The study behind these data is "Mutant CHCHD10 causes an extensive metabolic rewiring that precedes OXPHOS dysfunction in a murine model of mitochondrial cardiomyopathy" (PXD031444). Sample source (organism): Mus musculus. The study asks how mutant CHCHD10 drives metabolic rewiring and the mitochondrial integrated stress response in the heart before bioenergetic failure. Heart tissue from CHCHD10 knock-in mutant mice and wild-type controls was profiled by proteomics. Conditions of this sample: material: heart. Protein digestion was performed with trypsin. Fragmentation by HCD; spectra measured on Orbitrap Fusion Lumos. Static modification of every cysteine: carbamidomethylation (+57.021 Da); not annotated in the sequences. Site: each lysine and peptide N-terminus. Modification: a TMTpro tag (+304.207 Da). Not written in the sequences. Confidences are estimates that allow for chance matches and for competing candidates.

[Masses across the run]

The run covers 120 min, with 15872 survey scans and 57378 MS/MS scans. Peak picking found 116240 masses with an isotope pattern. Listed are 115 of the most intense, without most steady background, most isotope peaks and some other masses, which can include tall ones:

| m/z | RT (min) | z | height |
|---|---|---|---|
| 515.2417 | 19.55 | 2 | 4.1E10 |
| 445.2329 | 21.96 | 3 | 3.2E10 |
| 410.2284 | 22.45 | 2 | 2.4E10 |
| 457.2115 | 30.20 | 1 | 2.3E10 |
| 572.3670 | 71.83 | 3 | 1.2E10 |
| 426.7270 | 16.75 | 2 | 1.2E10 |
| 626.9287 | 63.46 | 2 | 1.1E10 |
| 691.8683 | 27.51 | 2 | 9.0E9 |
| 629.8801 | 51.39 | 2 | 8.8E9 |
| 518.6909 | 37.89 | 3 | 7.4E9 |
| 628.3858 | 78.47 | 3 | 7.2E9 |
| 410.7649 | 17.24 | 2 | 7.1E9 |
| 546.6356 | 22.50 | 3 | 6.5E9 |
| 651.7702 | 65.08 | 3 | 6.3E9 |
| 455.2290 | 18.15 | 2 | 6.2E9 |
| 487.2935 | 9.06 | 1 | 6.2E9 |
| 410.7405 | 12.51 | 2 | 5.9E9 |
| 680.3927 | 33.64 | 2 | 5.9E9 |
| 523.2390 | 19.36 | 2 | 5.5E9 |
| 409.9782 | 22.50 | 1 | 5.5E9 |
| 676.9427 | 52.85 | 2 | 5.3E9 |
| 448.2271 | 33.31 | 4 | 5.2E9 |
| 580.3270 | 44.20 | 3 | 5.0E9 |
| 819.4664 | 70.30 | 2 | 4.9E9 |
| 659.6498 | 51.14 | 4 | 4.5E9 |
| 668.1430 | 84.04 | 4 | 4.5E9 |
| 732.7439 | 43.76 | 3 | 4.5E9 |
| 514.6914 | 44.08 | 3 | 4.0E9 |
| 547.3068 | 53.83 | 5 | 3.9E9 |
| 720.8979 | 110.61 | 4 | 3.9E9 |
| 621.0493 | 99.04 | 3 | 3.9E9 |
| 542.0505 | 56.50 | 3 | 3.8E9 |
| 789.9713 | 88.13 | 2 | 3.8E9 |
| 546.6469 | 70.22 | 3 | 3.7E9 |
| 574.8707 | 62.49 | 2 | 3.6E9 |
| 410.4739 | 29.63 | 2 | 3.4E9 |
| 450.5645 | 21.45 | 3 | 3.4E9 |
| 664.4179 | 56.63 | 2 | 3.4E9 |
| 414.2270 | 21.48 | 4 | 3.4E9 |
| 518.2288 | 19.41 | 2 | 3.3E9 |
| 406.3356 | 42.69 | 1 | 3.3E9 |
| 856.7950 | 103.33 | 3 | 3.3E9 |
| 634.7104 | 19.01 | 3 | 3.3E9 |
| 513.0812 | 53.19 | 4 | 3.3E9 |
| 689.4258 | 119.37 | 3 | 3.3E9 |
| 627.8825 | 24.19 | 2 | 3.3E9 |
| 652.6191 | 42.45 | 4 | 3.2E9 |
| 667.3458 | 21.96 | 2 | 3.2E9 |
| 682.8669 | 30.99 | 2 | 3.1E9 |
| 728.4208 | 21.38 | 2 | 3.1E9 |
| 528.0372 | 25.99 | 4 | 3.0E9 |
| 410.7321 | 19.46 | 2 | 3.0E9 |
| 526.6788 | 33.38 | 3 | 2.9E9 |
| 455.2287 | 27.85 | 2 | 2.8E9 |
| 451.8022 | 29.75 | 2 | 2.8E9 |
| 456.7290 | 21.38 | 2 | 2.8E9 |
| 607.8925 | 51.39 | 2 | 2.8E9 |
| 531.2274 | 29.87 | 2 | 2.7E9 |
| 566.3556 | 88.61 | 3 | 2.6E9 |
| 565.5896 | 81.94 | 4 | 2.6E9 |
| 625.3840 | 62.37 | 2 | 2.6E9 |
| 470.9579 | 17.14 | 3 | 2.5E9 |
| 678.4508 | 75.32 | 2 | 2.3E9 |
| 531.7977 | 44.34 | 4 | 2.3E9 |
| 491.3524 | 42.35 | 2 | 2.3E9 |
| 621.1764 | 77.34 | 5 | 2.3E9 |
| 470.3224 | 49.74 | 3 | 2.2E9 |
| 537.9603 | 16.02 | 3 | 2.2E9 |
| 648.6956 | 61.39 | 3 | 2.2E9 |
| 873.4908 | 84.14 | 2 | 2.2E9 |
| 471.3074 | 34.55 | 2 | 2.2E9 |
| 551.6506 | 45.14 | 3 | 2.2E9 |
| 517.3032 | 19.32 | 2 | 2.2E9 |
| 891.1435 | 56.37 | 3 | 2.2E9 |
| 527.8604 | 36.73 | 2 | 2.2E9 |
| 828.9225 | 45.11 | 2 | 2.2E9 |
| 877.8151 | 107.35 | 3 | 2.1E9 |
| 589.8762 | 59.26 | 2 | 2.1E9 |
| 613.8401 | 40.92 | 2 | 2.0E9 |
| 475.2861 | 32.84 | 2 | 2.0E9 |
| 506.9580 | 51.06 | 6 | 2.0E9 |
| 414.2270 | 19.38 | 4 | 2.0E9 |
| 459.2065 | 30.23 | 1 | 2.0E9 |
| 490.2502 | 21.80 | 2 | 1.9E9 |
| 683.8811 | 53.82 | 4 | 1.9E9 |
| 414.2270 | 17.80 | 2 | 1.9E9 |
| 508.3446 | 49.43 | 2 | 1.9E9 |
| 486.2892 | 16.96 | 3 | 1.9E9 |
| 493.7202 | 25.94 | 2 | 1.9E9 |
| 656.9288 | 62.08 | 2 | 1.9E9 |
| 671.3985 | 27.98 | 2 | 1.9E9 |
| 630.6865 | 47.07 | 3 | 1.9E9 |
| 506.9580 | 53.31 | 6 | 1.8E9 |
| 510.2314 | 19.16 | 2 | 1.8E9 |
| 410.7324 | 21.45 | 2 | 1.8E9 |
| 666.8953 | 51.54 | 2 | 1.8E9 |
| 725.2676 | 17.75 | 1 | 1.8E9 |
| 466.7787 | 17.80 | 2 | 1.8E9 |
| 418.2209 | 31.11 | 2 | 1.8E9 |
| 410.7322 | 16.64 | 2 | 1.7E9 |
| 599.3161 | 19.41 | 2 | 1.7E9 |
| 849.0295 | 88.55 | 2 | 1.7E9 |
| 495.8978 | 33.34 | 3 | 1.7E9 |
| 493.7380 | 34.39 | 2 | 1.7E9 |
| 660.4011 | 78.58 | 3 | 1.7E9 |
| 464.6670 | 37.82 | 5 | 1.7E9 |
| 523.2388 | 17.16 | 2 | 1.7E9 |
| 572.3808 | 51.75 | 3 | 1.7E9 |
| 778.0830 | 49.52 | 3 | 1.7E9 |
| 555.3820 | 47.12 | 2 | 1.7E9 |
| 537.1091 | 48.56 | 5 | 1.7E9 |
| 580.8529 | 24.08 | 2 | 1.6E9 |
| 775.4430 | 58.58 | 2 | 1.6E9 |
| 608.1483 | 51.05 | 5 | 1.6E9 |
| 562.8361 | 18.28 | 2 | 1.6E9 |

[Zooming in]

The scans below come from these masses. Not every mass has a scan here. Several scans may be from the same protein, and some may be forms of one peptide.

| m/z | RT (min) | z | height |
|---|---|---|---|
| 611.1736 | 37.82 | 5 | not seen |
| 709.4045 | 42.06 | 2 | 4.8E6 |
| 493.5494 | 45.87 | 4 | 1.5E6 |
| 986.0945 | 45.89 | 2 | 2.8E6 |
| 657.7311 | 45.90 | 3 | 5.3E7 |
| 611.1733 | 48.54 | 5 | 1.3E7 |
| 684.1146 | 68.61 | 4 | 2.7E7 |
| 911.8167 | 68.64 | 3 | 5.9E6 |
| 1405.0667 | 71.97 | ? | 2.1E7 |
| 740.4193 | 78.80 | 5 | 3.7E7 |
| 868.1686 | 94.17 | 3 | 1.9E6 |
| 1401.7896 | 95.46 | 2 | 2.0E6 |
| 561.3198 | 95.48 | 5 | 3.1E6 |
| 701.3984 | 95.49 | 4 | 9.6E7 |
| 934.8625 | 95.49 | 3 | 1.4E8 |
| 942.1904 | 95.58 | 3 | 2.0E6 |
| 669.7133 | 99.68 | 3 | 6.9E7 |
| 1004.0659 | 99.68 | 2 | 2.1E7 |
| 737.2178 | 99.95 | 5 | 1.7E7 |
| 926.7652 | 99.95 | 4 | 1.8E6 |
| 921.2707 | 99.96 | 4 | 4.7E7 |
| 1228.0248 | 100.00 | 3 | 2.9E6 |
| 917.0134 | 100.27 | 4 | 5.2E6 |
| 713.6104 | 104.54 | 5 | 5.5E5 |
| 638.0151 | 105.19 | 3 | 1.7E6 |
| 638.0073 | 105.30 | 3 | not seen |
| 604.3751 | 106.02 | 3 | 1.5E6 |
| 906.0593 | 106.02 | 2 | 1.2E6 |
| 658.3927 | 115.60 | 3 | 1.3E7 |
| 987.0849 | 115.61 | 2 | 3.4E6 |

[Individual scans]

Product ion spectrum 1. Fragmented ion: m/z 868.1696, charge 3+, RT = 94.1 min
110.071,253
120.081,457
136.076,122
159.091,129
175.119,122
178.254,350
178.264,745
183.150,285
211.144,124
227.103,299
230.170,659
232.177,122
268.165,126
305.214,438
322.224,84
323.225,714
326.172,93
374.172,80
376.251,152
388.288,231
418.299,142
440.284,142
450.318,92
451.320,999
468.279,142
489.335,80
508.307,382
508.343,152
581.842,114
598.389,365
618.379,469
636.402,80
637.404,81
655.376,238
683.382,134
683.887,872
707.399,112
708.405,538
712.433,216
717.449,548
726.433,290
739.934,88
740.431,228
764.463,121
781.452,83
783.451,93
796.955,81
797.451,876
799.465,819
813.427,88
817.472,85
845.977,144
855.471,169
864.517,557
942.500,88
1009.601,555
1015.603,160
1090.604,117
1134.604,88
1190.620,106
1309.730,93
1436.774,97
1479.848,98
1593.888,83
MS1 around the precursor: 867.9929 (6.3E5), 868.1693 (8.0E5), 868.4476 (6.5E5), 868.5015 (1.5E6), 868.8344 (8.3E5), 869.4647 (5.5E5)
Fragment assignments: {"451.320": "y1", "797.451": "b8++", "683.887": "b6++", "799.465": "y4", "1009.601": "y6", "120.081": "immonium F", "305.214": "tag ion", "508.307": "b3++", "598.389": "y2", "183.150": "int. PI-CO", "655.376": "b5++", "740.431": "b7++", "712.433": "y3", "1015.603": "b3", "845.977": "b9++", "440.284": "a1", "468.279": "b1", "211.144": "int. PI", "136.076": "immonium Y", "581.842": "b4++", "1479.848": "b7", "1593.888": "b8", "781.452": "y4-H2O"}
Possible sequences:
1) YKDFFGINPISNFK (99%)

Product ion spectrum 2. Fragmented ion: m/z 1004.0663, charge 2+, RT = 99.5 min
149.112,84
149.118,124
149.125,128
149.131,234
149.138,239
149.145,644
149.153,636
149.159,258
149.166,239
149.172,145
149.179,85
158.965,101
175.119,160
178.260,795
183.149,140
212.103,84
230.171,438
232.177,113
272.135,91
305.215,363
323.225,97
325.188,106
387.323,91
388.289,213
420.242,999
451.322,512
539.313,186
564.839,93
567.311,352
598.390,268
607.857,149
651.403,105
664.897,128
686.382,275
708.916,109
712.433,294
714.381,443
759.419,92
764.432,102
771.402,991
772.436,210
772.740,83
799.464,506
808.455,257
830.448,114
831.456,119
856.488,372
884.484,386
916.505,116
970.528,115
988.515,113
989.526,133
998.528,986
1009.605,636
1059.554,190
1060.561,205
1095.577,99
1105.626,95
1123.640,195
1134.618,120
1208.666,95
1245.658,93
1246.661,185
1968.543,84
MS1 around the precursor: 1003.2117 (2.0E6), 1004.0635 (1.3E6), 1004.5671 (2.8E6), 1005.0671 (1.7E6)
Against scan 1, the neutral mass is about 595.37 Da lighter. Shared peaks include that scan's y1, y2, y3, y4 and y6. Moved by the same mass: scan 1's b3 to 420.242 (b1 here), b7 to 884.484 (b5 here), b8 to 998.528 (b6 here).
Fragment assignments: {"420.242": "b1", "771.402": "b4", "998.528": "b6", "1009.605": "y6", "451.322": "y1", "799.464": "y4", "714.381": "b3", "884.484": "b5", "856.488": "a5", "305.215": "tag ion", "567.311": "b2", "712.433": "y3", "686.382": "a3", "598.390": "y2", "1123.640": "y7", "539.313": "a2", "970.528": "a6", "325.188": "int. INP", "1095.577": "b7", "1105.626": "y7-H2O", "1208.666": "b8", "212.103": "int. NP"}
Possible sequences:
1) DFFGINPISNFK (99%)

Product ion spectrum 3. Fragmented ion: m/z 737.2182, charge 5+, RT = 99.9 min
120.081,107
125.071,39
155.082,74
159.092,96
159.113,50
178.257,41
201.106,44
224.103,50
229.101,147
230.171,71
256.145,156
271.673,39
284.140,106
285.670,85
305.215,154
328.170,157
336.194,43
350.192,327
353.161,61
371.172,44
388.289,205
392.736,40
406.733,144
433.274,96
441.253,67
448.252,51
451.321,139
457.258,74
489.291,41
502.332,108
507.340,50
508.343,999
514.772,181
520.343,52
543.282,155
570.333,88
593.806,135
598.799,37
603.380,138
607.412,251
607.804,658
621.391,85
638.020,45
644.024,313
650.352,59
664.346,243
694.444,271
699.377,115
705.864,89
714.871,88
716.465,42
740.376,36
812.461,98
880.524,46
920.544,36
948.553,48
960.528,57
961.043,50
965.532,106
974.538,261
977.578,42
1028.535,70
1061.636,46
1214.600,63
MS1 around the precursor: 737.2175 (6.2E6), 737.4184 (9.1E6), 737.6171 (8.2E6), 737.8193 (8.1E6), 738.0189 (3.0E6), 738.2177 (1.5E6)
Fragment assignments: {"508.343": "y2", "607.804": "b8++", "350.192": "b3++", "694.444": "y4", "974.538": "b12++", "607.412": "y3", "664.346": "b9++", "514.772": "b6++", "328.170": "int. PMV", "256.145": "int. PW-CO", "543.282": "b7++", "305.215": "tag ion", "229.101": "int. PM", "406.733": "b4++", "451.321": "y1", "603.380": "int. TSK-H2O", "699.377": "b3", "502.332": "int. SK-H2O", "120.081": "immonium F", "284.140": "int. PW", "965.532": "b12-H2O++", "812.461": "b4", "159.092": "immonium W", "433.274": "b1", "705.864": "b10-H2O++", "714.871": "b10++", "570.333": "b2", "285.670": "b2++", "621.391": "int. TSK", "155.082": "int. GP", "457.258": "b5++", "1028.535": "b6", "441.253": "int. PMVL", "1214.600": "b8", "353.161": "int. PWS-H2O", "520.343": "int. SK", "448.252": "b5-H2O++", "880.524": "y5", "201.106": "int. PM-CO", "371.172": "int. PWS", "977.578": "y6", "489.291": "y6++", "598.799": "b8-H2O++"}
Possible sequences:
1) QHEITDGEITSKPMVLFLGPWSVGK (99%)

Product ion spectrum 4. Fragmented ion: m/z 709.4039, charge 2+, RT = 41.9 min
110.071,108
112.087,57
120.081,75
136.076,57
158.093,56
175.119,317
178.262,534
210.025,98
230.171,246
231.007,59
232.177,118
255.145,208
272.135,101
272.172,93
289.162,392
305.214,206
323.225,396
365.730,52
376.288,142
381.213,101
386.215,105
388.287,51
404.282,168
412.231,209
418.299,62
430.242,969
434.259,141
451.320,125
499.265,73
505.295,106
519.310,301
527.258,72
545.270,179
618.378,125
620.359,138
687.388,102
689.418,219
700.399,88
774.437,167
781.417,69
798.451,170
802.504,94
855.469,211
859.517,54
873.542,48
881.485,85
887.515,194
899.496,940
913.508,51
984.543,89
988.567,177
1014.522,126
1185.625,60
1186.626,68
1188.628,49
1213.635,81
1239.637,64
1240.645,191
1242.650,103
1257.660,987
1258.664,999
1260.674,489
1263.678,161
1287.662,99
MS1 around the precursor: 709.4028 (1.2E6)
Fragment assignments: {"899.496": "y8", "289.162": "y2", "175.119": "y1", "519.310": "b2", "305.214": "tag ion", "887.515": "b6", "798.451": "y7", "404.282": "b1", "774.437": "b5", "376.288": "a1", "620.359": "b3", "1014.522": "y9", "272.135": "y2-NH3", "700.399": "precursor-H2O++", "881.485": "y8-H2O", "781.417": "y7-NH3", "112.087": "immonium R-NH3", "158.093": "y1-NH3", "859.517": "a6"}
Possible sequences:
1) VDTPGIIENR (99%)

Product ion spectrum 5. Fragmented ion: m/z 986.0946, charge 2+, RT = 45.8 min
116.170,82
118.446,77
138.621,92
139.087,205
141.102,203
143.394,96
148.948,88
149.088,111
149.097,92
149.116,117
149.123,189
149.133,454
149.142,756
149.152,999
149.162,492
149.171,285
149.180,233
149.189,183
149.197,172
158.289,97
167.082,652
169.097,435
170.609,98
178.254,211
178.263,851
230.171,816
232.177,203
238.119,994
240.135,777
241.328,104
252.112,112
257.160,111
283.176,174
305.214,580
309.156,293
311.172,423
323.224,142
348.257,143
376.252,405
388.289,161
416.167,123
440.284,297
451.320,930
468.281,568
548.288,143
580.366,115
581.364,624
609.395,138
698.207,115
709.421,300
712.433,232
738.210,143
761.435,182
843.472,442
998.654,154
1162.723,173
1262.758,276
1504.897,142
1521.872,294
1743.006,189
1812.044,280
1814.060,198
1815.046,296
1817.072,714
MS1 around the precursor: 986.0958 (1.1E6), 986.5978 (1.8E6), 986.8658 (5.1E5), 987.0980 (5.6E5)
Fragment assignments: {"451.320": "y1", "581.364": "b2", "305.214": "tag ion", "468.281": "b1", "709.421": "b3", "440.284": "a1", "1262.758": "y5", "998.654": "y3"}
Possible sequences:
1) YLQTYKDK (95%)

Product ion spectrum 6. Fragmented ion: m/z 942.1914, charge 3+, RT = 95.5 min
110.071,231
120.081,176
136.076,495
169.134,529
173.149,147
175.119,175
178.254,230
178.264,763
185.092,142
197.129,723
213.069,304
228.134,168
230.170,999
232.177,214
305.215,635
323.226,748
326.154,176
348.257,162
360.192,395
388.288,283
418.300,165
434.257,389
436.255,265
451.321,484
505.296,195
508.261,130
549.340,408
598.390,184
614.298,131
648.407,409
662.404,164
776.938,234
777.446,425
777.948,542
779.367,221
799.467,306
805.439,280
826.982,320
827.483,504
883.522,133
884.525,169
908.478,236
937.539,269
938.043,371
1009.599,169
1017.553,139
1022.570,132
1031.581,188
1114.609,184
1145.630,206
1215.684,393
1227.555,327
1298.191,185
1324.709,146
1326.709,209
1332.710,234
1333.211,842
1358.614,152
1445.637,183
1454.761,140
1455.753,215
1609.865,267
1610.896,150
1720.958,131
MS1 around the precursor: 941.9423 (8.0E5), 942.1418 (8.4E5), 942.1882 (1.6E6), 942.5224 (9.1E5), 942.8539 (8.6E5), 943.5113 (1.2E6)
Fragment assignments: nothing assigned
Possible sequences: no reliable match

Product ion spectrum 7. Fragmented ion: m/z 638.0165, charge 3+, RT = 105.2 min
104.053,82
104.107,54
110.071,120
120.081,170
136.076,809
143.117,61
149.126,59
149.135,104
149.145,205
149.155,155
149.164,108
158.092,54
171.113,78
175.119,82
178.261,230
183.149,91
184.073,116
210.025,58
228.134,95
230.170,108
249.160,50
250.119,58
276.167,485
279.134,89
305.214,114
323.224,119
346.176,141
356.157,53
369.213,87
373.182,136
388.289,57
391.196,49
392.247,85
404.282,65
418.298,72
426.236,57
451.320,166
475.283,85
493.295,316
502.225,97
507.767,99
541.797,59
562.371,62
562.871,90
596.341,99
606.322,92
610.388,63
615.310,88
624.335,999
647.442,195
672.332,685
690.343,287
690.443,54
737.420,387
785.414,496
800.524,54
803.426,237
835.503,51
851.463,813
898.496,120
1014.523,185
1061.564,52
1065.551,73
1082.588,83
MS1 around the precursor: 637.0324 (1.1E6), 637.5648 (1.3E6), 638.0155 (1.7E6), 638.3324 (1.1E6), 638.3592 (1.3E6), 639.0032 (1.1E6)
Fragment assignments: nothing assigned
Possible sequences: none found

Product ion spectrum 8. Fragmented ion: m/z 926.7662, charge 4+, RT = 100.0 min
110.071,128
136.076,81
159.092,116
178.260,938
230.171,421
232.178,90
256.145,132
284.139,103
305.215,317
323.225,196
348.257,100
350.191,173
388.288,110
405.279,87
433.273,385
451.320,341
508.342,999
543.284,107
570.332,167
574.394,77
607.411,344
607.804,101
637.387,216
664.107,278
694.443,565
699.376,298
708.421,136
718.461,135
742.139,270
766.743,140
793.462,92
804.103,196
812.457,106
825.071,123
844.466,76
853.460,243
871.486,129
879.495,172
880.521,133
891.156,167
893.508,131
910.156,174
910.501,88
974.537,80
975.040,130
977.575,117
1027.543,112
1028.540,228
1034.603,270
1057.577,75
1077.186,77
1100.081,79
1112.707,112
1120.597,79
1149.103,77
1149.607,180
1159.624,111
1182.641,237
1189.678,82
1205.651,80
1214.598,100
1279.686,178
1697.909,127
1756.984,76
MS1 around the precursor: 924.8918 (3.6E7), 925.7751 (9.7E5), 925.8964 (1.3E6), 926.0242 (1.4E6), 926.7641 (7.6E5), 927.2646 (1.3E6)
Fragment assignments: nothing assigned
Possible sequences: no reliable match

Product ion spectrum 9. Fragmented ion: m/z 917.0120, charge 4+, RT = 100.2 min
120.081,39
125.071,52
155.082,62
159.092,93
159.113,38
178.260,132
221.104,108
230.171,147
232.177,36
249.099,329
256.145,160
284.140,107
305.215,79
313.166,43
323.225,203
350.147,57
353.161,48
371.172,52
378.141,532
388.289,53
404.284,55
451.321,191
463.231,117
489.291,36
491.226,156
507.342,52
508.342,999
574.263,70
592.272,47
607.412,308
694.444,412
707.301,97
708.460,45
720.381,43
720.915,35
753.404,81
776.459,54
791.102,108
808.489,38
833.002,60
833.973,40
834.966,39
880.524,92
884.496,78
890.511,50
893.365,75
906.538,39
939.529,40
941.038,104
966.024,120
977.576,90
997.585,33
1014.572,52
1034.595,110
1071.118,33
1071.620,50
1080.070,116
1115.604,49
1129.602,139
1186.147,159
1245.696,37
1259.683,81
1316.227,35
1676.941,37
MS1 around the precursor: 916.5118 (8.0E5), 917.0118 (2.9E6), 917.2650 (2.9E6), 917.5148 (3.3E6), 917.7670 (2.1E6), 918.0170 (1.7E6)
Relative to scan 3, the neutral mass is about 17.04 Da lighter. Shared peaks include scan 3's y1, y2, y3, y4, y5, y6 and y6++. Shifted by that mass, divided by the ion's charge: scan 3's b12++ to 966.024.
Fragment assignments: {"508.342": "y2", "694.444": "y4", "607.412": "y3", "451.321": "y1", "256.145": "int. PW-CO", "1186.147": "b16++", "1129.602": "b15++", "966.024": "b12++", "1080.070": "b14++", "1034.595": "y7", "791.102": "b16+++", "284.140": "int. PW", "159.092": "immonium W", "880.524": "y5", "977.576": "y6", "753.404": "b15+++", "1259.683": "b17++", "305.215": "tag ion", "155.082": "int. GP", "371.172": "int. PWS", "353.161": "int. PWS-H2O", "720.381": "b14+++", "120.081": "immonium F", "489.291": "y6++", "1316.227": "b18++"}
Possible sequences:
1) Q[-17.0265]HEITDGEITSKPMVLFLGPWSVGK (60%)

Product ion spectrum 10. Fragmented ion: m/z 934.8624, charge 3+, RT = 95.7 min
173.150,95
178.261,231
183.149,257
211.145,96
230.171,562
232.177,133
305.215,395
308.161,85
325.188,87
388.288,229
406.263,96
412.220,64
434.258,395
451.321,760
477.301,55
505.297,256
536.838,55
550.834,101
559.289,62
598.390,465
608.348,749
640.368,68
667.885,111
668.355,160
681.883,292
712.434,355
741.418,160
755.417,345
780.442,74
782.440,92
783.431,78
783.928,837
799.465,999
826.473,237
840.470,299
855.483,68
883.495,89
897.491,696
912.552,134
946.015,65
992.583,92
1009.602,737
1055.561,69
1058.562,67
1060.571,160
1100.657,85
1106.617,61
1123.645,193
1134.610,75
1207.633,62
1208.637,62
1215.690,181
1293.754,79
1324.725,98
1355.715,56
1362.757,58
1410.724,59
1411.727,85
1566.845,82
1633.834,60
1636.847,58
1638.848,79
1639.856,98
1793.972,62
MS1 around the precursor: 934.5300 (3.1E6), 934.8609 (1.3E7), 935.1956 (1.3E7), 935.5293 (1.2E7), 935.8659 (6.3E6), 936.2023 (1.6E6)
Against scan 1, the neutral mass is about 200.08 Da heavier. The peaks in common include scan 1's y1, y2, y3, y4 and y6. Moved by the same mass, divided by the ion's charge: scan 1's b1 to 668.355 (b3 here), b3 to 1215.690 (b5 here), b3++ to 608.348 (b5++ here), b4++ to 681.883 (b6++ here), b5++ to 755.417 (b7++ here).
Fragment assignments: {"799.465": "y4", "783.928": "b8++", "451.321": "y1", "608.348": "b5++", "1009.602": "y6", "897.491": "b10++", "598.390": "y2", "305.215": "tag ion", "434.258": "b1", "712.434": "y3", "755.417": "b7++", "840.470": "b9++", "681.883": "b6++", "183.149": "int. PI-CO", "505.297": "b2", "1123.645": "y7", "1215.690": "b5", "668.355": "b3", "912.552": "y5", "550.834": "b4++", "406.263": "a1", "211.145": "int. PI", "782.440": "y4-NH3", "992.583": "y6-NH3", "325.188": "int. INP", "1100.657": "b4", "1566.845": "b8", "1293.754": "y9", "640.368": "a3", "946.015": "b11++", "412.220": "int. NPIS", "1793.972": "b10", "559.289": "int. PISNF", "1106.617": "y7-NH3", "1362.757": "b6", "477.301": "a2"}
Possible sequences:
1) EAYKDFFGINPISNFK (99%)

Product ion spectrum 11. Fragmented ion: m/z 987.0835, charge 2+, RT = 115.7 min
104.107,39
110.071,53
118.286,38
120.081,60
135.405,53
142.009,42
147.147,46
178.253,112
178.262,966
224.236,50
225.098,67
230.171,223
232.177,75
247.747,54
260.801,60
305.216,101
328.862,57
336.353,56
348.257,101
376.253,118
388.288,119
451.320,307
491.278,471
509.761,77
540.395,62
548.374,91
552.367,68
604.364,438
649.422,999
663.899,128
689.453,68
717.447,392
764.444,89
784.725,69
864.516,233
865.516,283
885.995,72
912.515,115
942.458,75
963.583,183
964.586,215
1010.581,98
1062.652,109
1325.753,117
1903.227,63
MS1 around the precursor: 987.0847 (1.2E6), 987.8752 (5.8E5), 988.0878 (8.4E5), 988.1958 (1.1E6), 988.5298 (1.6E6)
Fragment assignments: {"649.422": "y3", "491.278": "b2", "604.364": "b3", "717.447": "b4", "451.320": "y1", "864.516": "b5", "964.586": "b6 13C", "963.583": "b6", "376.253": "b1", "1062.652": "b7", "348.257": "a1", "305.216": "tag ion", "1010.581": "y6", "764.444": "y4", "552.367": "y2", "689.453": "a4", "120.081": "immonium F"}
Possible sequences:
1) ADLIFVVFDPTK (99%)

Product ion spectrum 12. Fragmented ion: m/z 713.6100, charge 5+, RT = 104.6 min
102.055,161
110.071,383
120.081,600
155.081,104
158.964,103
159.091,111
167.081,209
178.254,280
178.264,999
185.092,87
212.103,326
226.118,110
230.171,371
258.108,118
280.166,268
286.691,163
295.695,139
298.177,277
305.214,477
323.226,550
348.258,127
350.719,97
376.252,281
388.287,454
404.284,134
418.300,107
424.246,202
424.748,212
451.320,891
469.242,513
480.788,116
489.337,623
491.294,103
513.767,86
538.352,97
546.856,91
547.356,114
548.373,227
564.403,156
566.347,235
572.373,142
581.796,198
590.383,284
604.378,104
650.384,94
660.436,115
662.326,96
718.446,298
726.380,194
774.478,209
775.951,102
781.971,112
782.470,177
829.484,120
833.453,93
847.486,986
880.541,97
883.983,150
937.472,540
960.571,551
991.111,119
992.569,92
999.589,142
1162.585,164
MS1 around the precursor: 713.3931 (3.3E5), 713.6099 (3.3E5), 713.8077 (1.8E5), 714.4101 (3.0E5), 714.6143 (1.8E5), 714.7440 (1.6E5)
Fragment assignments: {"847.486": "b5", "451.320": "y1", "489.337": "b2", "960.571": "b6", "937.472": "y5", "469.242": "y5++", "305.214": "tag ion", "718.446": "b4", "590.383": "b3", "376.252": "b1", "298.177": "int. LPS", "280.166": "int. LPS-H2O", "566.347": "y2", "581.796": "y8++", "726.380": "y3", "1162.585": "y8", "102.055": "immonium E", "572.373": "b3-H2O", "348.258": "a1", "660.436": "int. GLGK", "226.118": "int. PGA", "604.378": "int. GKN"}
Possible sequences:
1) AITQELPSLLGSIGLGKNPGAPNCDK isolated at M+1 (80%)
2) AITQELPSLLGSIGLGKN[+0.9840]PGAPNCDK (5%)

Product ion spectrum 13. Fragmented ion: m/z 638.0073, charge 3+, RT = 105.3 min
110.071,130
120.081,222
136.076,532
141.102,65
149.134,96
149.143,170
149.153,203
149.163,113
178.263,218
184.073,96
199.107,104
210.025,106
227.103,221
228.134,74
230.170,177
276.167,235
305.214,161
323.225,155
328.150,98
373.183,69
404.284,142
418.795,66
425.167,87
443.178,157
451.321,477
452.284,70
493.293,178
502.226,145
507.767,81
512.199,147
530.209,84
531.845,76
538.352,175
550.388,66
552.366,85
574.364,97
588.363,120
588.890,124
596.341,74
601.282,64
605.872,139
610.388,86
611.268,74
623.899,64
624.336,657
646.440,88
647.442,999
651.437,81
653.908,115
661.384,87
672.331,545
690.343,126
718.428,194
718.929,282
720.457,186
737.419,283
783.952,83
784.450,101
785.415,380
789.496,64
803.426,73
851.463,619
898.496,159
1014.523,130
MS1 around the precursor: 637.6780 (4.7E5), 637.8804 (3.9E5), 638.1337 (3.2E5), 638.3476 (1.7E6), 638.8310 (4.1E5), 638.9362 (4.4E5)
Fragment assignments: nothing assigned
Possible sequences: no peptide assigned

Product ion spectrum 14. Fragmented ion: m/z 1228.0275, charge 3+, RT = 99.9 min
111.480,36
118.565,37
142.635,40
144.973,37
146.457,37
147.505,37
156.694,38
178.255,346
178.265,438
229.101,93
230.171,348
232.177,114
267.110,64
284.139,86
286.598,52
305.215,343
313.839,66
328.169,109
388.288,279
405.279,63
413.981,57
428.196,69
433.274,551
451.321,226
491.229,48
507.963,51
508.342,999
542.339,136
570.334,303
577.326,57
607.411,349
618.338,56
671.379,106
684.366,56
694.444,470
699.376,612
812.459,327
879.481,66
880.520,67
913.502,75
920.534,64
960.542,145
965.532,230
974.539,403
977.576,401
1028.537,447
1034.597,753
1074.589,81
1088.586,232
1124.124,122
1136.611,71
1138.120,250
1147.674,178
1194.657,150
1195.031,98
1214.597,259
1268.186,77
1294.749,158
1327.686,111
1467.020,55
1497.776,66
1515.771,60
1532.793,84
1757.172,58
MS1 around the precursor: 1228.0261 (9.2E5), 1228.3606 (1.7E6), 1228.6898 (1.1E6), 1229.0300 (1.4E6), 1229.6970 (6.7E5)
Same neutral mass as scan 3, at another charge and at about the same time. Shared peaks include that scan's b8, b12++, y1, y2, y3, y4, y5 and y6.
Fragment assignments: {"508.342": "y2", "1034.597": "y7", "699.376": "b3", "433.274": "b1", "694.444": "y4", "1028.537": "b6", "974.539": "b12++", "977.576": "y6", "607.411": "y3", "305.215": "tag ion", "812.459": "b4", "570.334": "b2", "1214.597": "b8", "1138.120": "b15++", "1088.586": "b14++", "965.532": "b12-H2O++", "451.321": "y1", "1147.674": "y8", "1294.749": "y9", "1194.657": "b16++", "960.542": "y6-NH3", "542.339": "a2", "1327.686": "b9", "328.169": "int. PMV", "671.379": "a3", "229.101": "int. PM", "284.139": "int. PW", "1268.186": "b17++", "913.502": "b5", "428.196": "int. GPWS", "880.520": "y5", "267.110": "int. HE", "405.279": "a1", "1515.771": "b11"}
Possible sequences:
1) QHEITDGEITSKPMVLFLGPWSVGK (99%)

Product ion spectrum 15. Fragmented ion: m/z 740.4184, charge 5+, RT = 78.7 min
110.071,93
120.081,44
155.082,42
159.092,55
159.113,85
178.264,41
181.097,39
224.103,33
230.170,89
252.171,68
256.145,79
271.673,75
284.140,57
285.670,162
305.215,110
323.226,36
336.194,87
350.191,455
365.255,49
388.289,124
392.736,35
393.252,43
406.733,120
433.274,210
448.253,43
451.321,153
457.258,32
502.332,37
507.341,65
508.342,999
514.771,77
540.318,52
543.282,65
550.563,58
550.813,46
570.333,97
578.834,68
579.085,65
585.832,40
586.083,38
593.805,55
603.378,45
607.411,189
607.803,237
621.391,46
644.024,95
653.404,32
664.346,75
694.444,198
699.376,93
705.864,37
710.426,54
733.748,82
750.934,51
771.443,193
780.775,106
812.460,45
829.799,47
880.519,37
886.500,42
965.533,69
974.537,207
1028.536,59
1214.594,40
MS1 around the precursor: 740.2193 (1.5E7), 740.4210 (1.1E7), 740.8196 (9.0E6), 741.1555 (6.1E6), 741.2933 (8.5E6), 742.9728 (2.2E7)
Against scan 14, the neutral mass is about 15.99 Da heavier. Shared peaks include that scan's b6, b8, b12++, y1, y2, y3, y4 and y5.
Fragment assignments: {"508.342": "y2", "350.191": "b3++", "607.803": "b8++", "433.274": "b1", "974.537": "b12++", "694.444": "y4", "607.411": "y3", "285.670": "b2++", "451.321": "y1", "406.733": "b4++", "305.215": "tag ion", "570.333": "b2", "699.376": "b3", "110.071": "immonium H", "256.145": "int. PW-CO", "514.771": "b6++", "664.346": "b9++", "965.533": "b12-H2O++", "543.282": "b7++", "1028.536": "b6", "284.140": "int. PW", "159.092": "immonium W", "621.391": "int. TSK", "603.378": "int. TSK-H2O", "812.460": "b4", "120.081": "immonium F", "448.253": "b5-H2O++", "155.082": "int. GP", "1214.594": "b8", "880.519": "y5", "705.864": "b10-H2O++", "457.258": "b5++"}
Possible sequences:
1) QHEITDGEITSKPM[+15.9949]VLFLGPWSVGK (99%)

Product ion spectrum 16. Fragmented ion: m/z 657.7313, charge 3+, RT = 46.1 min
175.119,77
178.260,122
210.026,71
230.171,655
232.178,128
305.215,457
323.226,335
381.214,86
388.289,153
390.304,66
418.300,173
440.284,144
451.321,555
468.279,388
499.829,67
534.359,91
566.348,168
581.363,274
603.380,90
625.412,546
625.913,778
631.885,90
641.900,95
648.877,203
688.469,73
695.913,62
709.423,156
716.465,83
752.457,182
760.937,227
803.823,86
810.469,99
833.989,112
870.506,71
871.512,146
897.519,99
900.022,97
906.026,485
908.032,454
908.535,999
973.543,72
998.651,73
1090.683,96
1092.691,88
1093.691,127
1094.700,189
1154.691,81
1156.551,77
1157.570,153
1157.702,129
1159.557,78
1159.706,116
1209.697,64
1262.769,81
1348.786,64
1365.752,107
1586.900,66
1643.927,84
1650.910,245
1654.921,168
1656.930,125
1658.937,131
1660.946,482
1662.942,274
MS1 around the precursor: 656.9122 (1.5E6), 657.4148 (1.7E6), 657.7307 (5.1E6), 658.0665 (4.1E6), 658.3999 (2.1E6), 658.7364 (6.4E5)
Same neutral mass as scan 5, at another charge and at about the same time. Recurring here: scan 5's b1, b2, b3, y1, y3 and y5.
Fragment assignments: {"451.321": "y1", "305.215": "tag ion", "468.279": "b1", "581.363": "b2", "760.937": "b7++", "752.457": "y7++", "566.348": "y2", "709.423": "b3", "440.284": "a1", "810.469": "b4", "631.885": "y5++", "1262.769": "y5", "998.651": "y3", "973.543": "b5", "499.829": "y3++", "695.913": "y6++"}
Possible sequences:
1) YLQTYKDK (99%)

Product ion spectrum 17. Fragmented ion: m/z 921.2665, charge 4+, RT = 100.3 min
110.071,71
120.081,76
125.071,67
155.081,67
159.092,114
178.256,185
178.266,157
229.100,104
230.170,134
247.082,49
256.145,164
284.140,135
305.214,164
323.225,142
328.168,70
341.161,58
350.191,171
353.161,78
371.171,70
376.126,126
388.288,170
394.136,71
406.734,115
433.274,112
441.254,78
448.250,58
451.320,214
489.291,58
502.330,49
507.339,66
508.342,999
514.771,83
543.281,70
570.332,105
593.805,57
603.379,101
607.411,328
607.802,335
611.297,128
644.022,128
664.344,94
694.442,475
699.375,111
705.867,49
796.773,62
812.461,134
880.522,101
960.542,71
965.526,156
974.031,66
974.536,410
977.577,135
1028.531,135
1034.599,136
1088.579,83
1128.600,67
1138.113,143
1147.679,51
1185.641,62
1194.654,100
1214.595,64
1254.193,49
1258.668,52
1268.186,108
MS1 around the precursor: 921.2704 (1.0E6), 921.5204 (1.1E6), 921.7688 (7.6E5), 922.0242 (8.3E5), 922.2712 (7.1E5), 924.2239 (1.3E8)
The same neutral mass as scan 3, in a different charge state and at about the same time. Recurring here: that scan's b12++, y1, y2, y3, y4, y5, y6 and y6++.
Fragment assignments: {"508.342": "y2", "694.442": "y4", "974.536": "b12++", "607.802": "b8++", "607.411": "y3", "451.320": "y1", "350.191": "b3++", "256.145": "int. PW-CO", "305.214": "tag ion", "965.526": "b12-H2O++", "1138.113": "b15++", "1034.599": "y7", "1028.531": "b6", "284.140": "int. PW", "977.577": "y6", "812.461": "b4", "406.734": "b4++", "159.092": "immonium W", "433.274": "b1", "699.375": "b3", "1268.186": "b17++", "570.332": "b2", "229.100": "int. PM", "880.522": "y5", "1194.654": "b16++", "664.344": "b9++", "1088.579": "b14++", "514.771": "b6++", "353.161": "int. PWS-H2O", "441.254": "int. PMVL", "120.081": "immonium F", "110.071": "immonium H", "960.542": "y6-NH3", "328.168": "int. PMV", "543.281": "b7++", "371.171": "int. PWS", "155.081": "int. GP", "1214.595": "b8", "796.773": "b16+++", "341.161": "int. GPW", "489.291": "y6++", "448.250": "b5-H2O++", "1147.679": "y8", "705.867": "b10-H2O++"}
Possible sequences:
1) QHEITDGEITSKPMVLFLGPWSVGK (99%)

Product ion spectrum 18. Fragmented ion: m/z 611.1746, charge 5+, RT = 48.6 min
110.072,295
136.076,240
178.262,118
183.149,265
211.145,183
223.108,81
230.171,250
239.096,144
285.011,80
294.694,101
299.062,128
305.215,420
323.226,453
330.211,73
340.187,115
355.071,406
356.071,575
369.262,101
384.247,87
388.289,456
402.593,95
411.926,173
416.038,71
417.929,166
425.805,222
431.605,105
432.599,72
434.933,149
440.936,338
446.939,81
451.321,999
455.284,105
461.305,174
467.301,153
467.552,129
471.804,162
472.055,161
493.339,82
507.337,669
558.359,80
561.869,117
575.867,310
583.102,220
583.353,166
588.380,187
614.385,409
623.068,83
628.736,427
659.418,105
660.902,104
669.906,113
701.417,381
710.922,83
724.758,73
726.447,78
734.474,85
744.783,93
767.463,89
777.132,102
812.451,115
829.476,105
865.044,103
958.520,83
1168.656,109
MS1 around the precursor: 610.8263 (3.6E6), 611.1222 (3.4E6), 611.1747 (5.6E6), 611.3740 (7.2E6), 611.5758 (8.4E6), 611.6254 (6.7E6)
Fragment assignments: {"451.321": "y1", "507.337": "b3++", "628.736": "b8+++", "305.215": "tag ion", "614.385": "y2", "701.417": "y3", "575.867": "b4++", "110.072": "immonium H", "183.149": "int. PL-CO", "136.076": "immonium Y", "425.805": "b2++", "211.145": "int. PL", "417.929": "b5+++", "340.187": "int. PLE", "812.451": "y4-NH3", "669.906": "b6++", "1168.656": "y7", "829.476": "y4", "660.902": "b6-H2O++", "369.262": "b1++", "384.247": "b4+++", "734.474": "int. TSIK", "958.520": "y5", "446.939": "b6+++", "726.447": "b7++"}
Possible sequences:
1) KIYHTSIKPLEQSYK (99%)

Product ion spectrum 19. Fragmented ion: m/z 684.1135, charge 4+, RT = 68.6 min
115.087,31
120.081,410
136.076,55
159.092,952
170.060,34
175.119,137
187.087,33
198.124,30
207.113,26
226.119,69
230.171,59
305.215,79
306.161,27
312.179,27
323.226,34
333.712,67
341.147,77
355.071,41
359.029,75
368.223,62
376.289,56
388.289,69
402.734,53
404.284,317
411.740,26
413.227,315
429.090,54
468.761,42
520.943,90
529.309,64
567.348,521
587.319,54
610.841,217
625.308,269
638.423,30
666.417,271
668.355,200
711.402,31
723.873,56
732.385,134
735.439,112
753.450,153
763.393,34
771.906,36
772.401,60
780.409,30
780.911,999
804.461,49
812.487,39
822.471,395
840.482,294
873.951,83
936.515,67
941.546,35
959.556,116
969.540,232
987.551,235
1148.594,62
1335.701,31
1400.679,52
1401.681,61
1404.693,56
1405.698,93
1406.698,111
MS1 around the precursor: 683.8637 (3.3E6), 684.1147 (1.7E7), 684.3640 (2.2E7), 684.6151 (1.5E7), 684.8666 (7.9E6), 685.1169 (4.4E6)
Fragment assignments: {"780.911": "y10++", "159.092": "immonium W", "567.348": "b2", "120.081": "immonium F", "822.471": "b5-H2O", "404.284": "b1", "413.227": "y3", "840.482": "b5", "666.417": "b3", "625.308": "y5", "987.551": "b6", "969.540": "b6-H2O", "610.841": "y7++", "668.355": "y8++", "753.450": "b4", "175.119": "y1", "732.385": "y9++", "959.556": "a6", "735.439": "b4-H2O", "520.943": "y10+++", "873.951": "y11++", "305.215": "tag ion", "341.147": "int. PQD", "226.119": "int. PQ", "936.515": "int. PQDYK", "529.309": "y6++", "772.401": "y10-NH3++", "723.873": "y9-NH3++", "376.289": "a1", "136.076": "immonium Y", "812.487": "a5", "771.906": "y10-H2O++", "711.402": "int. DYK", "1335.701": "y8", "638.423": "a3", "198.124": "int. PQ-CO", "312.179": "y2"}
Possible sequences:
1) VYVSSFWPQDYKPDTHR (99%)

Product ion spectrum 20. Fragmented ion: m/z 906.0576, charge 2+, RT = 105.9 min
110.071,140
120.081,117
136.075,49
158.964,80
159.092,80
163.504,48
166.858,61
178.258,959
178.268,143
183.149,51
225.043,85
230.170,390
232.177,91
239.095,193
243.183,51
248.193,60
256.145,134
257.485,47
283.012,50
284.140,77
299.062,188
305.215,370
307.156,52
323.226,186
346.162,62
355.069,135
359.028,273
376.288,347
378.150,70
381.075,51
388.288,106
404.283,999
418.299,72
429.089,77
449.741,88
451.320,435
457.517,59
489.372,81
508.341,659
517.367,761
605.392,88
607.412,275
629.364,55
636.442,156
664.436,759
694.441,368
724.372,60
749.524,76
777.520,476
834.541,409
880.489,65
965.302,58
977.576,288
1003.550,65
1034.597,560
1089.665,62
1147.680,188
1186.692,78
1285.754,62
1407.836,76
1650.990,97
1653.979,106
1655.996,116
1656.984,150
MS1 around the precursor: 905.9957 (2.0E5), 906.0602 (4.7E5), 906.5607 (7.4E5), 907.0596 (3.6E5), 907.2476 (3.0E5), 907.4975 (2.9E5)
Relative to scan 17, this peptide measures about 1870.94 Da lighter. The peaks in common include that scan's y1, y2, y3, y4, y6, y7 and y8.
Fragment assignments: {"404.283": "b1", "517.367": "b2", "664.436": "b3", "508.341": "y2", "1034.597": "y7", "777.520": "b4", "451.320": "y1", "834.541": "b5", "305.215": "tag ion", "694.441": "y4", "376.288": "a1", "977.576": "y6", "607.412": "y3", "1147.680": "y8", "636.442": "a3", "256.145": "int. PW-CO", "120.081": "immonium F", "489.372": "a2", "159.092": "immonium W", "1186.692": "b8-H2O", "284.140": "int. PW", "1407.836": "y10", "749.524": "a4", "1285.754": "b9-H2O"}
Possible sequences:
1) VLFLGPWSVGK (99%)

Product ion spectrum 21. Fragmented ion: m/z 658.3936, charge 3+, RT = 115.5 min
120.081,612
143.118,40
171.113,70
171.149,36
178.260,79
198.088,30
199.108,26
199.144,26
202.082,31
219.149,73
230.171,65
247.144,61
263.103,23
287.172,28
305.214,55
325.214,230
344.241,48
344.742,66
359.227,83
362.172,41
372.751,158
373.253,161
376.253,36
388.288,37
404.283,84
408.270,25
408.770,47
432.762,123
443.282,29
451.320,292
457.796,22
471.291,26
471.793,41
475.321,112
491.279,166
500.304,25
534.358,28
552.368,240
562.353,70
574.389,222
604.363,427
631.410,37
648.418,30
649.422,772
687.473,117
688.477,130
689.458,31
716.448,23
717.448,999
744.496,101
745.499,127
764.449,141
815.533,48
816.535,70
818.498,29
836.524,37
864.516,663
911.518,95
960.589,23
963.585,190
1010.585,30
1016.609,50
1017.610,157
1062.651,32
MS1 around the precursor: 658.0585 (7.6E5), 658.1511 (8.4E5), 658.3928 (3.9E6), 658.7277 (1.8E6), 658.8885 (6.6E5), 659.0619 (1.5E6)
The same neutral mass as scan 11, in a different charge state and at about the same time. The peaks in common include scan 11's b5, b6, b7, y1, y2, y3, y4 and y6.
Fragment assignments: {"717.448": "b4", "649.422": "y3", "864.516": "b5", "120.081": "immonium F", "604.363": "b3", "451.320": "y1", "552.368": "y2", "325.214": "y3++", "963.585": "b6", "491.279": "b2", "764.449": "y4", "911.518": "y5", "219.149": "int. FV-CO", "171.113": "int. PT-CO", "247.144": "int. FV", "305.214": "tag ion", "362.172": "int. VFD", "631.410": "y3-H2O", "836.524": "a5", "171.149": "int. VV-CO", "376.253": "b1", "1062.651": "b7", "689.458": "a4", "1010.585": "y6", "534.358": "y2-H2O", "199.144": "int. VV", "199.108": "int. PT", "263.103": "int. FD"}
Possible sequences:
1) ADLIFVVFDPTK (99%)

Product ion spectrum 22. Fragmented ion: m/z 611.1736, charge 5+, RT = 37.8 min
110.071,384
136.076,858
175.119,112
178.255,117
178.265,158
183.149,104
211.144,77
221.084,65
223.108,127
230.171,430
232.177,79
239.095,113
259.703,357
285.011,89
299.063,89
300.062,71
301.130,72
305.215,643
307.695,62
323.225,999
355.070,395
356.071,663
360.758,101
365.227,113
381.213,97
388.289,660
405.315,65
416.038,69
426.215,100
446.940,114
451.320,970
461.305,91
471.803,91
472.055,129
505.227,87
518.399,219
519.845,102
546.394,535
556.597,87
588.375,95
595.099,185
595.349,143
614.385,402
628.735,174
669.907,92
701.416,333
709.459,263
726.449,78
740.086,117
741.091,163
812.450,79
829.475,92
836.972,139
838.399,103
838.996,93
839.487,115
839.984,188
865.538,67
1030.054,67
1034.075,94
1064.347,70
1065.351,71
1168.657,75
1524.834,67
Same precursor as scan 18, but 11 min earlier. Shared peaks include scan 18's b6+++, b7++, b8+++, y1, y2, y3, y4 and y7.
Fragment assignments: {"451.320": "y1", "136.076": "immonium Y", "305.215": "tag ion", "614.385": "y2", "110.071": "immonium H", "701.416": "y3", "628.735": "b8+++", "446.940": "b6+++", "829.475": "y4", "669.907": "b6++", "812.450": "y4-NH3", "726.449": "b7++", "1168.657": "y7", "307.695": "y2++"}
Possible sequences:
1) KIYHTSIKPLEQSYK (99%)

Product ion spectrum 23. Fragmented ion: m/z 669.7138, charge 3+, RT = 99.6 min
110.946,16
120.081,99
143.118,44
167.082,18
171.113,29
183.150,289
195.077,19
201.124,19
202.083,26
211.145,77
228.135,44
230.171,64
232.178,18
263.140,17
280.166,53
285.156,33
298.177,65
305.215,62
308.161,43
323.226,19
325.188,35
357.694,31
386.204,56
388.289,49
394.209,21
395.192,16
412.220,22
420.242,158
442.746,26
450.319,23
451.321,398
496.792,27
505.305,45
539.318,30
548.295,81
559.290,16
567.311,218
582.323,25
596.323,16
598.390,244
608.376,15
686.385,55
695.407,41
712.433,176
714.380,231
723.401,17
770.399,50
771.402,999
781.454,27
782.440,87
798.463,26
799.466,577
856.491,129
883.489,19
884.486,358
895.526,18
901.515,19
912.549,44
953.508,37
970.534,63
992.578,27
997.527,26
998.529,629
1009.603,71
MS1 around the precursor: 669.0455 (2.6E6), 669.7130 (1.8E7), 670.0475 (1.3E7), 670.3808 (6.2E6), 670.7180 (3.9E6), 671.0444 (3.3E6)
The same neutral mass as scan 2, at another charge and at about the same time. Recurring here: that scan's b4, b5, b6, y1, y2, y3, y4 and y6.
Fragment assignments: {"771.402": "b4", "998.529": "b6", "799.466": "y4", "451.321": "y1", "884.486": "b5", "183.150": "int. PI-CO", "598.390": "y2", "714.380": "b3", "567.311": "b2", "712.433": "y3", "420.242": "b1", "856.491": "a5", "120.081": "immonium F", "782.440": "y4-NH3", "211.145": "int. PI", "1009.603": "y6", "298.177": "int. PIS", "970.534": "a6", "305.215": "tag ion", "686.385": "a3", "280.166": "int. PIS-H2O", "505.305": "y6++", "143.118": "int. GI-CO", "912.549": "y5", "228.135": "int. IN", "695.407": "y3-NH3", "325.188": "int. INP", "285.156": "int. GIN", "539.318": "a2", "171.113": "int. GI", "781.454": "y4-H2O", "992.578": "y6-NH3", "496.792": "y6-NH3++", "202.083": "int. SN", "412.220": "int. NPIS", "201.124": "int. IS", "895.526": "y5-NH3", "559.290": "int. PISNF"}
Possible sequences:
1) DFFGINPISNFK (99%)

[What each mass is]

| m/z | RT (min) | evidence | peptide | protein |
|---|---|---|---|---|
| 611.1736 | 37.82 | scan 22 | KIYHTSIKPLEQSYK | Srl |
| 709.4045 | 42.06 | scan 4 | VDTPGIIENR | Srl |
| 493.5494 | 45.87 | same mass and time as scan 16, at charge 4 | YLQTYKDK | Srl |
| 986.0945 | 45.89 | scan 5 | YLQTYKDK | Srl |
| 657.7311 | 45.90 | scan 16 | YLQTYKDK | Srl |
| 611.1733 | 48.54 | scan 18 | KIYHTSIKPLEQSYK | Srl |
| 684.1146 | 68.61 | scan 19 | VYVSSFWPQDYKPDTHR | Srl |
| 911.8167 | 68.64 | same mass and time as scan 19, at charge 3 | VYVSSFWPQDYKPDTHR | Srl |
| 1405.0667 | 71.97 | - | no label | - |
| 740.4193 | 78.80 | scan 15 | QHEITDGEITSKPM[+15.9949]VLFLGPWSVGK | Srl |
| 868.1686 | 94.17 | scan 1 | YKDFFGINPISNFK | Srl |
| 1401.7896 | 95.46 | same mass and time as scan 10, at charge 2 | EAYKDFFGINPISNFK | Srl |
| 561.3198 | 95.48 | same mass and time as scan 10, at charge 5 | EAYKDFFGINPISNFK | Srl |
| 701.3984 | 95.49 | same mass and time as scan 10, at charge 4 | EAYKDFFGINPISNFK | Srl |
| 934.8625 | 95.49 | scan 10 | EAYKDFFGINPISNFK | Srl |
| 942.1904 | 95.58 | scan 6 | no label | - |
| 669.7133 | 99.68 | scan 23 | DFFGINPISNFK | Srl |
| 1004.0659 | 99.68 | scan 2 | DFFGINPISNFK | Srl |
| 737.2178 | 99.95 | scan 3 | QHEITDGEITSKPMVLFLGPWSVGK | Srl |
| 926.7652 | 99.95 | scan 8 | no label | - |
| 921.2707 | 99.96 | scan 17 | QHEITDGEITSKPMVLFLGPWSVGK | Srl |
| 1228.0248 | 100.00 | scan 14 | QHEITDGEITSKPMVLFLGPWSVGK | Srl |
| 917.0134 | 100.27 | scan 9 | Q[-17.0265]HEITDGEITSKPMVLFLGPWSVGK (uncertain) | Srl, if the peptide is right |
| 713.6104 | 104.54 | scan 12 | AITQELPSLLGSIGLGKNPGAPNCDK isolated at M+1 (uncertain) | Srl |
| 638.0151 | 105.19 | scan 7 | no label | - |
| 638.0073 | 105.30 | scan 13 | no label | - |
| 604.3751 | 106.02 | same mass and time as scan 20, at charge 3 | VLFLGPWSVGK | Srl |
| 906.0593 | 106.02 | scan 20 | VLFLGPWSVGK | Srl |
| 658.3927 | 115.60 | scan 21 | ADLIFVVFDPTK | Srl |
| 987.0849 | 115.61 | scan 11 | ADLIFVVFDPTK | Srl |

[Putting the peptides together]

- Scans 1, 2, 3, 4, 5, 10, 11, 12, 14, 15, 16, 17, 18, 19, 20, 21, 22 and 23: 11 peptides of Sarcalumenin (Srl, Q7TQ48). These scans cover residues 61-75, 81-105, 188-197, 217-228, 287-303, 349-356, 398-413 and 433-458 of its 472 residues. Scan 9 may belong here too.